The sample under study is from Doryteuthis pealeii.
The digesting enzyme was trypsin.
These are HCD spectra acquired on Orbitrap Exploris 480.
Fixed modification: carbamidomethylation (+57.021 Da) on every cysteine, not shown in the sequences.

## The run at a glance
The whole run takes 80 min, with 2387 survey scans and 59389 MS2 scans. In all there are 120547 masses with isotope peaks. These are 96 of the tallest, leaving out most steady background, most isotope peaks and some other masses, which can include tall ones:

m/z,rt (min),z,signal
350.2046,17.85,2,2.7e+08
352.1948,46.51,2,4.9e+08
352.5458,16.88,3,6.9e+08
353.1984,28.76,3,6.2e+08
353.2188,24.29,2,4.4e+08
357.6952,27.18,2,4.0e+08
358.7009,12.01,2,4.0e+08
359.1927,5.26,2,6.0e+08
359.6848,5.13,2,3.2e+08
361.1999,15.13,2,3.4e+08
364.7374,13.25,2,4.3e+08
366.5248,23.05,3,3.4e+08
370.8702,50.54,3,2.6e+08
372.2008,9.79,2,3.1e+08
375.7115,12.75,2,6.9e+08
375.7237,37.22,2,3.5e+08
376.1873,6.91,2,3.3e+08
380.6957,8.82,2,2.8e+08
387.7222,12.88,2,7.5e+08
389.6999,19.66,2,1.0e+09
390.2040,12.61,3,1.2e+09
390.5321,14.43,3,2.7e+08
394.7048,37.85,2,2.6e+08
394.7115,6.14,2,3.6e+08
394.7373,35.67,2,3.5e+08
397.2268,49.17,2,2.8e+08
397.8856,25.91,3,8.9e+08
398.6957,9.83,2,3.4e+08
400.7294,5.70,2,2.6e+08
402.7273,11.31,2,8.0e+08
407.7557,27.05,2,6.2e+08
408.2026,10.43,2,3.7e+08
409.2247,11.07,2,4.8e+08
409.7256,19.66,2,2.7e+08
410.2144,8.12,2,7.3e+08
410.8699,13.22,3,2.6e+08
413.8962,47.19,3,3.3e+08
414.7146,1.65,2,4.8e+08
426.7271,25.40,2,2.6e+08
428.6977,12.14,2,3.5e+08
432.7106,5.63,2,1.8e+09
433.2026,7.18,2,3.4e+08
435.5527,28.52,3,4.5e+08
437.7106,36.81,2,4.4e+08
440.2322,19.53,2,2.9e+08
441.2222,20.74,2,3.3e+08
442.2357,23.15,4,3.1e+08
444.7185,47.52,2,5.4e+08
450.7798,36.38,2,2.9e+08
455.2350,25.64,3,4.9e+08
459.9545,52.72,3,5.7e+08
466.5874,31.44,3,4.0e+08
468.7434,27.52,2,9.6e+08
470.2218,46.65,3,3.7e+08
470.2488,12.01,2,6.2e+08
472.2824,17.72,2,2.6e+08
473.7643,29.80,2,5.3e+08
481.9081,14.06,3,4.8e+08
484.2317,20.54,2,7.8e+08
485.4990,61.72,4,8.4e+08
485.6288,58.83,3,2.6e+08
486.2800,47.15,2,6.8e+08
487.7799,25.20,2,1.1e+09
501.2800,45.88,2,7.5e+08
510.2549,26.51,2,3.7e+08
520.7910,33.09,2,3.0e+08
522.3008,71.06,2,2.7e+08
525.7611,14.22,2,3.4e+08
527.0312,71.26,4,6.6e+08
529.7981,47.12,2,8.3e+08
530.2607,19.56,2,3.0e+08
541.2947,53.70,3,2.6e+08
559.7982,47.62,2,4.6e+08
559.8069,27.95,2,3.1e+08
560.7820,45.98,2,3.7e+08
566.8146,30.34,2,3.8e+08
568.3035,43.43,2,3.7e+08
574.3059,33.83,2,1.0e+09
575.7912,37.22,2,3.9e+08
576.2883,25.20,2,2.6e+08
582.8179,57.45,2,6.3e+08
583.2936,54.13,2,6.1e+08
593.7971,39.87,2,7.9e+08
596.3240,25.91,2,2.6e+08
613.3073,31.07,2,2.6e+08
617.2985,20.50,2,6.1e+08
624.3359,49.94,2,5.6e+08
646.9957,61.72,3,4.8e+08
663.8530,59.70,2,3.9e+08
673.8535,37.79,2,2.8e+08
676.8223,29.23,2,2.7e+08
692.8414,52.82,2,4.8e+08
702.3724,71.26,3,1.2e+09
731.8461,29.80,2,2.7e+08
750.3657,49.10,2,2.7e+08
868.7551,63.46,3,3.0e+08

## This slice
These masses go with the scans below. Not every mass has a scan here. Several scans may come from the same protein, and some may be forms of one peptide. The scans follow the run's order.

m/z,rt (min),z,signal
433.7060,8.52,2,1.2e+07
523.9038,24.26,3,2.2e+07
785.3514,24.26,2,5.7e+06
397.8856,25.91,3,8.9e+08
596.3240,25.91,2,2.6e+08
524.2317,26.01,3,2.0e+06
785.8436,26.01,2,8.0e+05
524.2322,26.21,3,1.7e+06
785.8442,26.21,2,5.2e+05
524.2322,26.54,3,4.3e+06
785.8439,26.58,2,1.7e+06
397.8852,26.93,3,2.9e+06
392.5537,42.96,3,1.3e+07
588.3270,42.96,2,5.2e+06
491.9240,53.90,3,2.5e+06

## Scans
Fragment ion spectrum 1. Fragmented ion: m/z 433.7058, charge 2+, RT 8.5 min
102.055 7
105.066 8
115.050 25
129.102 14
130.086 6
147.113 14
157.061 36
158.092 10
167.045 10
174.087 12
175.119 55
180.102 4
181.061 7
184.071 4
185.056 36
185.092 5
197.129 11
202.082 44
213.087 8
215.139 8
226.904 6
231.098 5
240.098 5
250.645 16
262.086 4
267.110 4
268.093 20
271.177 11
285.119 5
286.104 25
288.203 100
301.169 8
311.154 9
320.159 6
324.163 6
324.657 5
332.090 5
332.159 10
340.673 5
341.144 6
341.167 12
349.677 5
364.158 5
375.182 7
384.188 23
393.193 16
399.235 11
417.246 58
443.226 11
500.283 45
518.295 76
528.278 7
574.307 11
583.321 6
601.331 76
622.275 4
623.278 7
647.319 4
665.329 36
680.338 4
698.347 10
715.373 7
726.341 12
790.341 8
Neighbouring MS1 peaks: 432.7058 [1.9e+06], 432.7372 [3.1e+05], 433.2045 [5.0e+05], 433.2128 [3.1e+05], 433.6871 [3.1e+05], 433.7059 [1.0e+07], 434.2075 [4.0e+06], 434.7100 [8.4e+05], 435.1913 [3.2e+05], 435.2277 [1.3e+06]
Peaks accounted for: 175.119 (y1); 288.203 (y2); 417.246 (y3); 518.295 (y4); 665.329 (y5); 202.082 (b2); 158.092 (y1-NH3); 271.177 (y2-NH3); 399.235 (y3-H2O); 500.283 (y4-H2O); 250.645 (y4-H2O 2+); 601.331 (y5-CH4SO); 647.319 (y5-H2O); 324.163 (y5-H2O 2+); 324.657 (y5-NH3 2+); 715.373 (y6-CH4SO); 184.071 (b2-H2O); 185.056 (b2-NH3); 285.119 (b3-CH4SO); 332.090 (b3-NH3); 174.087 (a2); 213.087 (internal-TE-H2O); 231.098 (internal-TE); 262.086 (internal-NM(+15.99)); 102.055 (immonium E)
Putative IDs:
- SNM(+15.99)TEIR (probable)

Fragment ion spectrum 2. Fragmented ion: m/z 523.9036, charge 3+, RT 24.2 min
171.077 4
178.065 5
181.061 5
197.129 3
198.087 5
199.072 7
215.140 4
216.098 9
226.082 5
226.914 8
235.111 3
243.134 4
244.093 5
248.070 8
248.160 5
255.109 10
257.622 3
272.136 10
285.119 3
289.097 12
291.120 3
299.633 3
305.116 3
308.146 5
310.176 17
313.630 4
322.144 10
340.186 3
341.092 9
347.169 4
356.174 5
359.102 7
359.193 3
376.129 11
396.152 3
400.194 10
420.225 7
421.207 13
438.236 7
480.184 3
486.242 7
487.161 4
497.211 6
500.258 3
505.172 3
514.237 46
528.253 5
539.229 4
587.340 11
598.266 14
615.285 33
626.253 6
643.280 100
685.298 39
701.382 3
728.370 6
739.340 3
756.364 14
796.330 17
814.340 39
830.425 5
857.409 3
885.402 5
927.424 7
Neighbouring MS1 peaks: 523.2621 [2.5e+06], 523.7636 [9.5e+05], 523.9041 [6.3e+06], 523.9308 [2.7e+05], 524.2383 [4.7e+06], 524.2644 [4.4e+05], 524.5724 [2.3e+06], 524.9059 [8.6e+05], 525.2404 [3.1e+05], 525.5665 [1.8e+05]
Peaks accounted for: 310.176 (y2); 438.236 (y3); 598.266 (y4); 299.633 (y4 2+); 685.298 (y5); 814.340 (y6); 927.424 (y7); 272.136 (b2); 400.194 (b3); 514.237 (b4); 257.622 (b4 2+); 643.280 (b5); 322.144 (b5 2+); 756.364 (b6); 885.402 (b7); 420.225 (y3-H2O); 421.207 (y3-NH3); 291.120 (y4-NH3 2+); 796.330 (y6-H2O); 255.109 (b2-NH3); 497.211 (b4-NH3); 626.253 (b5-NH3); 313.630 (b5-NH3 2+); 739.340 (b6-NH3); 486.242 (a4); 615.285 (a5); 728.370 (a6); 857.409 (a7); 215.140 (internal-EL-CO); 216.098 (internal-NE-CO); 226.082 (internal-NE-H2O); 243.134 (internal-EL); 244.093 (internal-NE); 248.070 (internal-SC); 289.097 (internal-CQ); 376.129 (internal-SCQ); 505.172 (internal-ESCQ); 528.253 (internal-RQNE)
Putative IDs:
- DRQNELESCQYK (secure)

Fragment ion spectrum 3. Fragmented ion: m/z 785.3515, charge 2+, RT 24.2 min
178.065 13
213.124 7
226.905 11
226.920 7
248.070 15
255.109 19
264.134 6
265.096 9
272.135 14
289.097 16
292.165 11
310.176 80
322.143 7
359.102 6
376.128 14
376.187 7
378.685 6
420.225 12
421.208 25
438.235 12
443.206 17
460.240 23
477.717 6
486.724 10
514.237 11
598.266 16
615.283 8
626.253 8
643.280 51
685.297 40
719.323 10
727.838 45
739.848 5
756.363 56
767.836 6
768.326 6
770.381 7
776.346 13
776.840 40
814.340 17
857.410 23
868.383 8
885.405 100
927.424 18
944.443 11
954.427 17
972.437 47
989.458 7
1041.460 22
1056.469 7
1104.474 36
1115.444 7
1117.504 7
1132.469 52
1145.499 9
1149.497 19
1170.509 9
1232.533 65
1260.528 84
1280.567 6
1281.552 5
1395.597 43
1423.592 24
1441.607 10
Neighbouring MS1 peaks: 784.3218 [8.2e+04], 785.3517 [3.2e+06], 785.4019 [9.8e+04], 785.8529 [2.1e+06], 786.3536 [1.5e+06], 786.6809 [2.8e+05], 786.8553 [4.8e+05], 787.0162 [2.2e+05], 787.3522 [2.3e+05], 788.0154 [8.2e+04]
The same neutral mass as scan 2, in a different charge state and at about the same time. Shared peaks include scan 2's b6, b7, y2, y3, y4, y5, y6 and y7.
Peaks accounted for: 310.176 (y2); 438.235 (y3); 598.266 (y4); 685.297 (y5); 814.340 (y6); 927.424 (y7); 1056.469 (y8); 1170.509 (y9); 727.838 (y11 2+); 272.135 (b2); 514.237 (b4); 643.280 (b5); 756.363 (b6); 378.685 (b6 2+); 885.405 (b7); 443.206 (b7 2+); 972.437 (b8); 486.724 (b8 2+); 1132.469 (b9); 1260.528 (b10); 1423.592 (b11); 292.165 (y2-H2O); 420.225 (y3-H2O); 421.208 (y3-NH3); 1280.567 (y10-H2O); 1281.552 (y10-NH3); 719.323 (y11-NH3 2+); 255.109 (b2-NH3); 626.253 (b5-NH3); 868.383 (b7-NH3); 954.427 (b8-H2O); 477.717 (b8-H2O 2+); 1115.444 (b9-NH3); 615.283 (a5); 857.410 (a7); 944.443 (a8); 1104.474 (a9); 1232.533 (a10); 1395.597 (a11); 776.346 (parent-H2O 2+); 776.840 (parent-NH3 2+); 248.070 (internal-SC); 289.097 (internal-CQ); 376.128 (internal-SCQ)
Putative IDs:
- DRQNELESCQYK (secure)

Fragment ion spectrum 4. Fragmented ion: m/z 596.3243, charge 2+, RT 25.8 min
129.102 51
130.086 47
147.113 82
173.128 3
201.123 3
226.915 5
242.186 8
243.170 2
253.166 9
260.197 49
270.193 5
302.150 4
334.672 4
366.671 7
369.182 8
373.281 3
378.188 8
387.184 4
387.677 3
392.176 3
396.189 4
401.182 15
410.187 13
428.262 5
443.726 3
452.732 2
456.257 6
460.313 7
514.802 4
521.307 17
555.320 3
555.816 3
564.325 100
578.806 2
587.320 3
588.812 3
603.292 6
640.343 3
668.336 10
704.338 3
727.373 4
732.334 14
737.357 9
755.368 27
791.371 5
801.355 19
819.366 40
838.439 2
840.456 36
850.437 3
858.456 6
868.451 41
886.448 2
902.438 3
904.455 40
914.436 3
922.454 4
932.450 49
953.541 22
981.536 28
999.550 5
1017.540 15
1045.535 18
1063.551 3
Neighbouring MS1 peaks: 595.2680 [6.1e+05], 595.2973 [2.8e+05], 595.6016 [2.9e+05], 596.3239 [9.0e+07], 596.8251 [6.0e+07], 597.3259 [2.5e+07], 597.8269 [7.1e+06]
Peaks accounted for: 147.113 (y1); 260.197 (y2); 373.281 (y3); 460.313 (y4); 922.454 (y8); 270.193 (b2); 456.257 (b4); 603.292 (b5); 302.150 (b5 2+); 732.334 (b6); 366.671 (b6 2+); 819.366 (b7); 410.187 (b7 2+); 932.450 (b8); 1045.535 (b9); 129.102 (y1-H2O); 130.086 (y1-NH3); 242.186 (y2-H2O); 243.170 (y2-NH3); 858.456 (y8-CH4SO); 253.166 (b2-NH3); 668.336 (b6-CH4SO); 755.368 (b7-CH4SO); 801.355 (b7-H2O); 401.182 (b7-H2O 2+); 868.451 (b8-CH4SO); 914.436 (b8-H2O); 981.536 (b9-CH4SO); 428.262 (a4); 704.338 (a6); 791.371 (a7); 904.455 (a8); 1017.540 (a9); 564.325 (parent-CH4SO 2+); 587.320 (parent-H2O 2+); 173.128 (internal-SI-CO); 201.123 (internal-SI)
Putative IDs:
- LRGEM(+15.99)ESILK (secure)

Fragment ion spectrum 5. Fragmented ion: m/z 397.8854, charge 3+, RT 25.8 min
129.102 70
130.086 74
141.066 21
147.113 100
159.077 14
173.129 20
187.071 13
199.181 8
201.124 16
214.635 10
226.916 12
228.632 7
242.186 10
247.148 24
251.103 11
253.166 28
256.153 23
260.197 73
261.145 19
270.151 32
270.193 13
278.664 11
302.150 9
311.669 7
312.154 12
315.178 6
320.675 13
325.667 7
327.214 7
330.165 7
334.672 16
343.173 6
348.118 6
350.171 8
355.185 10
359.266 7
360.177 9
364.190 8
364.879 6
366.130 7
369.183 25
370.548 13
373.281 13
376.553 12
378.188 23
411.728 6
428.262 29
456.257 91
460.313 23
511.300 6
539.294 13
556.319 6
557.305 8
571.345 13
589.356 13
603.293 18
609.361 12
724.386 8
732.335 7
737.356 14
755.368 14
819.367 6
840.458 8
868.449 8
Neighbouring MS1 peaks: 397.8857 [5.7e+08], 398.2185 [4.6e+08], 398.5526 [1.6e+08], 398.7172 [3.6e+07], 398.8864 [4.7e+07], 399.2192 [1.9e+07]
The same neutral mass as scan 4, in a different charge state and at about the same time. The peaks in common include scan 4's b5, b5 2+, b6, b7, y1, y2, y3 and y4.
Peaks accounted for: 147.113 (y1); 260.197 (y2); 373.281 (y3); 460.313 (y4); 589.356 (y5); 270.193 (b2); 327.214 (b3); 456.257 (b4); 228.632 (b4 2+); 603.293 (b5); 302.150 (b5 2+); 732.335 (b6); 819.367 (b7); 129.102 (y1-H2O); 130.086 (y1-NH3); 242.186 (y2-H2O); 571.345 (y5-H2O); 253.166 (b2-NH3); 539.294 (b5-CH4SO); 755.368 (b7-CH4SO); 868.449 (b8-CH4SO); 428.262 (a4); 376.553 (parent-CH4SO 3+); 159.077 (internal-GE-CO); 173.129 (internal-SI-CO); 187.071 (internal-GE); 201.124 (internal-SI); 312.154 (internal-ESI-H2O); 330.165 (internal-ESI); 343.173 (internal-RGE)
Putative IDs:
- LRGEM(+15.99)ESILK (secure)

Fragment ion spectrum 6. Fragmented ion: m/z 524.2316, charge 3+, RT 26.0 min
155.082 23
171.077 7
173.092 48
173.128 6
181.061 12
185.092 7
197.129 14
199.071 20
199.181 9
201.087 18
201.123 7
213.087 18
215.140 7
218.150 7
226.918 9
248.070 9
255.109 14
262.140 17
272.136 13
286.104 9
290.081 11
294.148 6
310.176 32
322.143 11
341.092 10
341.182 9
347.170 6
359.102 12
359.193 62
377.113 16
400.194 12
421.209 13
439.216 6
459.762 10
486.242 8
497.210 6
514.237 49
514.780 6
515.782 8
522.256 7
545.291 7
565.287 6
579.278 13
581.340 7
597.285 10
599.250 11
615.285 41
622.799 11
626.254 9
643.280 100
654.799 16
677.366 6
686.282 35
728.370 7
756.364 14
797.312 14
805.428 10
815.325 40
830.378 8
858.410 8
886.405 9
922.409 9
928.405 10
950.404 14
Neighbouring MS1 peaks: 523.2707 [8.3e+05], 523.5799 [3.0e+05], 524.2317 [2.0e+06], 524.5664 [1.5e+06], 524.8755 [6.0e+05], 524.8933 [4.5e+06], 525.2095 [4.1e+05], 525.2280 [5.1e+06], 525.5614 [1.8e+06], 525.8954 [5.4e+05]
Compared with scan 2, this peptide measures about 0.98 Da heavier. Shared peaks include that scan's b2, b3, b4, b5, b5 2+, b6 and y2. Shifted by that mass: that scan's y3 to 439.216, y4 to 599.250, y5 to 686.282, y6 to 815.325, y7 to 928.405.
Peaks accounted for: 310.176 (y2); 439.216 (y3); 599.250 (y4); 686.282 (y5); 815.325 (y6); 928.405 (y7); 272.136 (b2); 400.194 (b3); 514.237 (b4); 643.280 (b5); 322.143 (b5 2+); 756.364 (b6); 421.209 (y3-H2O); 797.312 (y6-H2O); 255.109 (b2-NH3); 497.210 (b4-NH3); 626.254 (b5-NH3); 486.242 (a4); 615.285 (a5); 728.370 (a6); 359.102 (internal-ESC-H2O); 377.113 (internal-ESC)
Putative IDs:
- DRQNELESCQ(+0.98)YK (secure)

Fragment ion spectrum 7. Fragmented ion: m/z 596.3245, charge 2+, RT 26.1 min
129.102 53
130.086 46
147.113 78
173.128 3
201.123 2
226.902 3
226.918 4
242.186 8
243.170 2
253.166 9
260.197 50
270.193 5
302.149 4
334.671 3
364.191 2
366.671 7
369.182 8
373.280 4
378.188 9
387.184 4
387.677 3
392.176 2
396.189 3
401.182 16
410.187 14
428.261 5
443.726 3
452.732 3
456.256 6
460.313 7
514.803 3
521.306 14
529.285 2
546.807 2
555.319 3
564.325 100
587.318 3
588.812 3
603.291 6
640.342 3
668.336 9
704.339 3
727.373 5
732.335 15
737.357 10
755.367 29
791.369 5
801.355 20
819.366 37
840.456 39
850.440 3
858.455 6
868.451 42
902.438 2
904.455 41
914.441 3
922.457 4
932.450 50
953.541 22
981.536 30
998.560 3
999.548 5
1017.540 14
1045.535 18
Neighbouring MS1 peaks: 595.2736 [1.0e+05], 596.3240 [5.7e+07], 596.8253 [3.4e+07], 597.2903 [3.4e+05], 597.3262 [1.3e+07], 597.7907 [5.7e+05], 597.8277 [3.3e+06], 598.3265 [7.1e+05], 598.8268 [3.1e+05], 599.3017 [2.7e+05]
The same neutral mass as scan 5, in a different charge state and at about the same time. The peaks in common include that scan's b5, b5 2+, b6, b7, y1, y2, y3 and y4.
Peaks accounted for: 147.113 (y1); 260.197 (y2); 373.280 (y3); 460.313 (y4); 922.457 (y8); 270.193 (b2); 456.256 (b4); 603.291 (b5); 302.149 (b5 2+); 732.335 (b6); 366.671 (b6 2+); 819.366 (b7); 410.187 (b7 2+); 932.450 (b8); 1045.535 (b9); 129.102 (y1-H2O); 130.086 (y1-NH3); 242.186 (y2-H2O); 243.170 (y2-NH3); 858.455 (y8-CH4SO); 253.166 (b2-NH3); 668.336 (b6-CH4SO); 755.367 (b7-CH4SO); 801.355 (b7-H2O); 401.182 (b7-H2O 2+); 868.451 (b8-CH4SO); 914.441 (b8-H2O); 981.536 (b9-CH4SO); 428.261 (a4); 704.339 (a6); 791.369 (a7); 904.455 (a8); 1017.540 (a9); 564.325 (parent-CH4SO 2+); 587.318 (parent-H2O 2+); 173.128 (internal-SI-CO); 201.123 (internal-SI)
Putative IDs:
- LRGEM(+15.99)ESILK (secure)

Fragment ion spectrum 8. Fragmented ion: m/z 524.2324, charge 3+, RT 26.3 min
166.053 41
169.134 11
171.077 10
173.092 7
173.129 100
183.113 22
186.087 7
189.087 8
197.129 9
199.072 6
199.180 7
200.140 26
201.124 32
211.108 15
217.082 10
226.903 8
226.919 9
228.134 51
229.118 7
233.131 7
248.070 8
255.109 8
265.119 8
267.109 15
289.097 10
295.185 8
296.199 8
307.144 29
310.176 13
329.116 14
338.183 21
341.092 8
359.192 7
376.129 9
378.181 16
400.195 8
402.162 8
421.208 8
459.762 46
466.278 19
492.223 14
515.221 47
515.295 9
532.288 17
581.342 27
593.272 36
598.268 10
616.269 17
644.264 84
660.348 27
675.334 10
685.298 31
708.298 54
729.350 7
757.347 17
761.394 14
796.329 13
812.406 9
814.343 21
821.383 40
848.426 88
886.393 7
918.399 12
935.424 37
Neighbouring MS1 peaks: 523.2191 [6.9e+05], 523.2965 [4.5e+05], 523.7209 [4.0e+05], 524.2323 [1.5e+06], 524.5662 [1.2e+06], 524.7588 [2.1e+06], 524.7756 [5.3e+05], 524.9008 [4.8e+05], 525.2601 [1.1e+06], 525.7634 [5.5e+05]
Relative to scan 2, this peptide measures about 0.99 Da heavier. Shared peaks include scan 2's b3, y2, y4, y5 and y6. Moved by the same mass: scan 2's b4 to 515.221, b5 to 644.264, b6 to 757.347, b7 to 886.393.
Peaks accounted for: 310.176 (y2); 598.268 (y4); 685.298 (y5); 814.343 (y6); 400.195 (b3); 515.221 (b4); 644.264 (b5); 757.347 (b6); 886.393 (b7); 421.208 (y3-NH3); 211.108 (y3-NH3 2+); 796.329 (y6-H2O); 255.109 (b2-NH3); 616.269 (a5); 729.350 (a6); 376.129 (internal-SCQ)
Putative IDs:
- DRQN(+0.98)ELESCQYK (probable)
- DRQ(+0.98)NELESCQYK (outside chance)
Too few site-determining ions to place the modification firmly.

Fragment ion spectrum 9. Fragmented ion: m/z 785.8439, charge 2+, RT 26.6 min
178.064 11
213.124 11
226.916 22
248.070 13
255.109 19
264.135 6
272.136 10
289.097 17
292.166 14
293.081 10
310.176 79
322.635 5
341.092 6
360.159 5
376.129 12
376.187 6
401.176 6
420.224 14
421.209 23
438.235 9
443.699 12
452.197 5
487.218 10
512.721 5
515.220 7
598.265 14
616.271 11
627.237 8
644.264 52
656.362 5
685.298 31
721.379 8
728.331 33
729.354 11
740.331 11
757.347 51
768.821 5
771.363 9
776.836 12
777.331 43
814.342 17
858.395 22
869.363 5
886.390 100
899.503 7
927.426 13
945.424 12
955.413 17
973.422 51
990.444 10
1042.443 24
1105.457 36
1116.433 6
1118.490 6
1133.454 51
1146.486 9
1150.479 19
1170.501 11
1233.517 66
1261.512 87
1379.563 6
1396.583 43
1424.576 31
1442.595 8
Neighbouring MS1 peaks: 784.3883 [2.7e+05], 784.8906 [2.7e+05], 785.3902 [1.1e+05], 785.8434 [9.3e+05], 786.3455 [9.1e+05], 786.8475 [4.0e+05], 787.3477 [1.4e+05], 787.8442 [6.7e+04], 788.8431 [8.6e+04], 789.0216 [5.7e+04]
The same neutral mass as scan 8, at another charge and at about the same time. A modification may sit on another residue here, which would move the fragments between the two sites. The peaks in common include that scan's b4, b5, b6, b7, y2, y4, y5 and y6.
Peaks accounted for: 310.176 (y2); 438.235 (y3); 598.265 (y4); 685.298 (y5); 814.342 (y6); 927.426 (y7); 1170.501 (y9); 728.331 (y11 2+); 272.136 (b2); 401.176 (b3); 515.220 (b4); 644.264 (b5); 757.347 (b6); 886.390 (b7); 443.699 (b7 2+); 973.422 (b8); 487.218 (b8 2+); 1133.454 (b9); 1261.512 (b10); 1424.576 (b11); 292.166 (y2-H2O); 420.224 (y3-H2O); 421.209 (y3-NH3); 255.109 (b2-NH3); 627.237 (b5-NH3); 869.363 (b7-NH3); 955.413 (b8-H2O); 1116.433 (b9-NH3); 616.271 (a5); 729.354 (a6); 858.395 (a7); 945.424 (a8); 1105.457 (a9); 1233.517 (a10); 1396.583 (a11); 776.836 (parent-H2O 2+); 777.331 (parent-NH3 2+); 248.070 (internal-SC); 289.097 (internal-CQ); 376.129 (internal-SCQ)
Putative IDs:
- DRQ(+0.98)NELESCQYK (secure)

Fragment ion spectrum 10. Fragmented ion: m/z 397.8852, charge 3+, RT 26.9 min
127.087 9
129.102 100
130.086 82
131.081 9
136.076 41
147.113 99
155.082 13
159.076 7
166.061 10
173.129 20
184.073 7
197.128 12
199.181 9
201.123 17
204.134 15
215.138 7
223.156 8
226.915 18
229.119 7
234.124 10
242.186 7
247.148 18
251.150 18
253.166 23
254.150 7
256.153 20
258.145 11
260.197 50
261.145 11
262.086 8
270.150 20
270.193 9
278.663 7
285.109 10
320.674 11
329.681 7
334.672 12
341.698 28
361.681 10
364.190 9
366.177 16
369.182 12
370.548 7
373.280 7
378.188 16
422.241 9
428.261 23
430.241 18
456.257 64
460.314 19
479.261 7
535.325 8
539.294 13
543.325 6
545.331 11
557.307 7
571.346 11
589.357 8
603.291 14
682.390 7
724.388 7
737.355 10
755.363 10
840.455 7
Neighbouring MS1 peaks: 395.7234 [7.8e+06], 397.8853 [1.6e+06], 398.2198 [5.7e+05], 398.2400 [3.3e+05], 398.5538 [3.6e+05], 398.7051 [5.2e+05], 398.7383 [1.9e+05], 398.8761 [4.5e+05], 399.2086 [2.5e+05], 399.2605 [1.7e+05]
Same neutral mass as scan 4, at another charge. The peaks in common include that scan's b2, b4, b5, y1, y2, y3 and y4.
Peaks accounted for: 147.113 (y1); 260.197 (y2); 373.280 (y3); 460.314 (y4); 589.357 (y5); 270.193 (b2); 456.257 (b4); 603.291 (b5); 129.102 (y1-H2O); 130.086 (y1-NH3); 242.186 (y2-H2O); 571.346 (y5-H2O); 253.166 (b2-NH3); 127.087 (b2-NH3 2+); 539.294 (b5-CH4SO); 755.363 (b7-CH4SO); 428.261 (a4)
Putative IDs:
- LRGEM(+15.99)ESILK (secure)

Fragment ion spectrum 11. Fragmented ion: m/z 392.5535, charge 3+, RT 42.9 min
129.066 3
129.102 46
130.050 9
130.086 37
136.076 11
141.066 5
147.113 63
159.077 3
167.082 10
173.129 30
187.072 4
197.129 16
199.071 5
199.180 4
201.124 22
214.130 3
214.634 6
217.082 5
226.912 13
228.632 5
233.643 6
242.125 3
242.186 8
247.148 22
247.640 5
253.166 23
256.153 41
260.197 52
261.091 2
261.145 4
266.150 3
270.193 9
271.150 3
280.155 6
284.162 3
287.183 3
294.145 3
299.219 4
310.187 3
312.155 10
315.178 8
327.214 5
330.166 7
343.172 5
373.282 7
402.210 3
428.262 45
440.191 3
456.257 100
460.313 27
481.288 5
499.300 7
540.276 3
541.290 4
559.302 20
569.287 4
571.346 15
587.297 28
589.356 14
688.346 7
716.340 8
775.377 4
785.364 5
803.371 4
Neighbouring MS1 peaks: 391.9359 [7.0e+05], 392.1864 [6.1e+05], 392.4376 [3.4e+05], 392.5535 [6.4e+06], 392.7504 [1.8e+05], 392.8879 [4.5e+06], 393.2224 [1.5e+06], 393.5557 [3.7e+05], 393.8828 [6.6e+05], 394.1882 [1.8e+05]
Against scan 10, the neutral mass is about 16.00 Da lighter. Recurring here: scan 10's b2, b4, y1, y2, y3, y4 and y5. Moved by the same mass: scan 10's b5 to 587.297.
Peaks accounted for: 147.113 (y1); 260.197 (y2); 373.282 (y3); 460.313 (y4); 589.356 (y5); 270.193 (b2); 327.214 (b3); 456.257 (b4); 228.632 (b4 2+); 587.297 (b5); 716.340 (b6); 803.371 (b7); 129.102 (y1-H2O); 130.086 (y1-NH3); 242.186 (y2-H2O); 571.346 (y5-H2O); 253.166 (b2-NH3); 310.187 (b3-NH3); 569.287 (b5-H2O); 785.364 (b7-H2O); 299.219 (a3); 428.262 (a4); 559.302 (a5); 688.346 (a6); 775.377 (a7); 159.077 (internal-GE-CO); 173.129 (internal-SI-CO); 187.072 (internal-GE); 199.071 (internal-ES-H2O); 201.124 (internal-SI); 214.130 (internal-RG); 217.082 (internal-ES); 261.091 (internal-EM); 312.155 (internal-ESI-H2O); 330.166 (internal-ESI); 343.172 (internal-RGE)
Putative IDs:
- LRGEMESILK (secure)

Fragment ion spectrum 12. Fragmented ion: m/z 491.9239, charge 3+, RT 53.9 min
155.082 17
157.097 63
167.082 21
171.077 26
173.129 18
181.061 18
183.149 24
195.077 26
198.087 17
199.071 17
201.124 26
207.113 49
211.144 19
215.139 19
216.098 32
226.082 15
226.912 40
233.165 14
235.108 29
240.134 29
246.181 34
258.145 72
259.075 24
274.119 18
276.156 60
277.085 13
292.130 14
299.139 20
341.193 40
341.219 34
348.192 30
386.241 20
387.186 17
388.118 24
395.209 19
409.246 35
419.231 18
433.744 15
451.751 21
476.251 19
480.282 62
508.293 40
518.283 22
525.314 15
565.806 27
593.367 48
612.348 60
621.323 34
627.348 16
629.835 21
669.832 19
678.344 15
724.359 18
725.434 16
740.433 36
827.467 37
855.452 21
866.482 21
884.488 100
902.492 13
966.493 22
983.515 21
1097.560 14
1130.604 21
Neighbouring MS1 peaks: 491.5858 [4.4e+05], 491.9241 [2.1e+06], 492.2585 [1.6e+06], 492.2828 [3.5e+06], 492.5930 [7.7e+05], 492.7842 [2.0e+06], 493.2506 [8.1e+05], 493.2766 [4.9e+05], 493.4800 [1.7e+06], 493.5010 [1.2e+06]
Peaks accounted for: 276.156 (y2); 518.283 (y4); 395.209 (y6 2+); 902.492 (y7); 451.751 (y7 2+); 508.293 (y8 2+); 1130.604 (y9); 565.806 (y9 2+); 629.835 (y10 2+); 216.098 (b2); 258.145 (y2-H2O); 387.186 (y3-H2O); 884.488 (y7-H2O); 621.323 (y10-NH3 2+); 678.344 (y11-NH3 2+); 198.087 (b2-H2O); 199.071 (b2-NH3)
Putative IDs:
- TNQDLLRDLEEK (secure)

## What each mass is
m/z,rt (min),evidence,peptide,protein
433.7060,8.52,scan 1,SNM(+15.99)TEIR,70 kDa neurofilament protein (Q01241)
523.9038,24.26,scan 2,DRQNELESCQYK,70 kDa neurofilament protein (Q01241)
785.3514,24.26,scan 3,DRQNELESCQYK,70 kDa neurofilament protein (Q01241)
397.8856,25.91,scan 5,LRGEM(+15.99)ESILK,70 kDa neurofilament protein (Q01241)
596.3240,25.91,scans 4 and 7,LRGEM(+15.99)ESILK,70 kDa neurofilament protein (Q01241)
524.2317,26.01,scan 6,DRQNELESCQ(+0.98)YK,70 kDa neurofilament protein (Q01241)
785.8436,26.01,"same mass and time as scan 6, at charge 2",DRQNELESCQ(+0.98)YK,70 kDa neurofilament protein (Q01241)
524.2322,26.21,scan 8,DRQN(+0.98)ELESCQYK (site uncertain),70 kDa neurofilament protein (Q01241)
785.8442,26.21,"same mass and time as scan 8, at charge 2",DRQN(+0.98)ELESCQYK (site uncertain),70 kDa neurofilament protein (Q01241)
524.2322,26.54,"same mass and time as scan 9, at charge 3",DRQ(+0.98)NELESCQYK,70 kDa neurofilament protein (Q01241)
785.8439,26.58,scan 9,DRQ(+0.98)NELESCQYK,70 kDa neurofilament protein (Q01241)
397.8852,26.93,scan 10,LRGEM(+15.99)ESILK,70 kDa neurofilament protein (Q01241)
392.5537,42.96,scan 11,LRGEMESILK,70 kDa neurofilament protein (Q01241)
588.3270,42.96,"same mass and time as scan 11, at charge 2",LRGEMESILK,70 kDa neurofilament protein (Q01241)
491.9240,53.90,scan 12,TNQDLLRDLEEK,70 kDa neurofilament protein (Q01241)

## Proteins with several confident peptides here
- Scans 1, 2, 3, 4, 5, 6, 7, 8, 9, 10, 11 and 12: 4 peptides of 70 kDa neurofilament protein (Q01241, Doryteuthis pealeii). These scans cover residues 359-365, 381-404 and 410-419 of its 615 residues.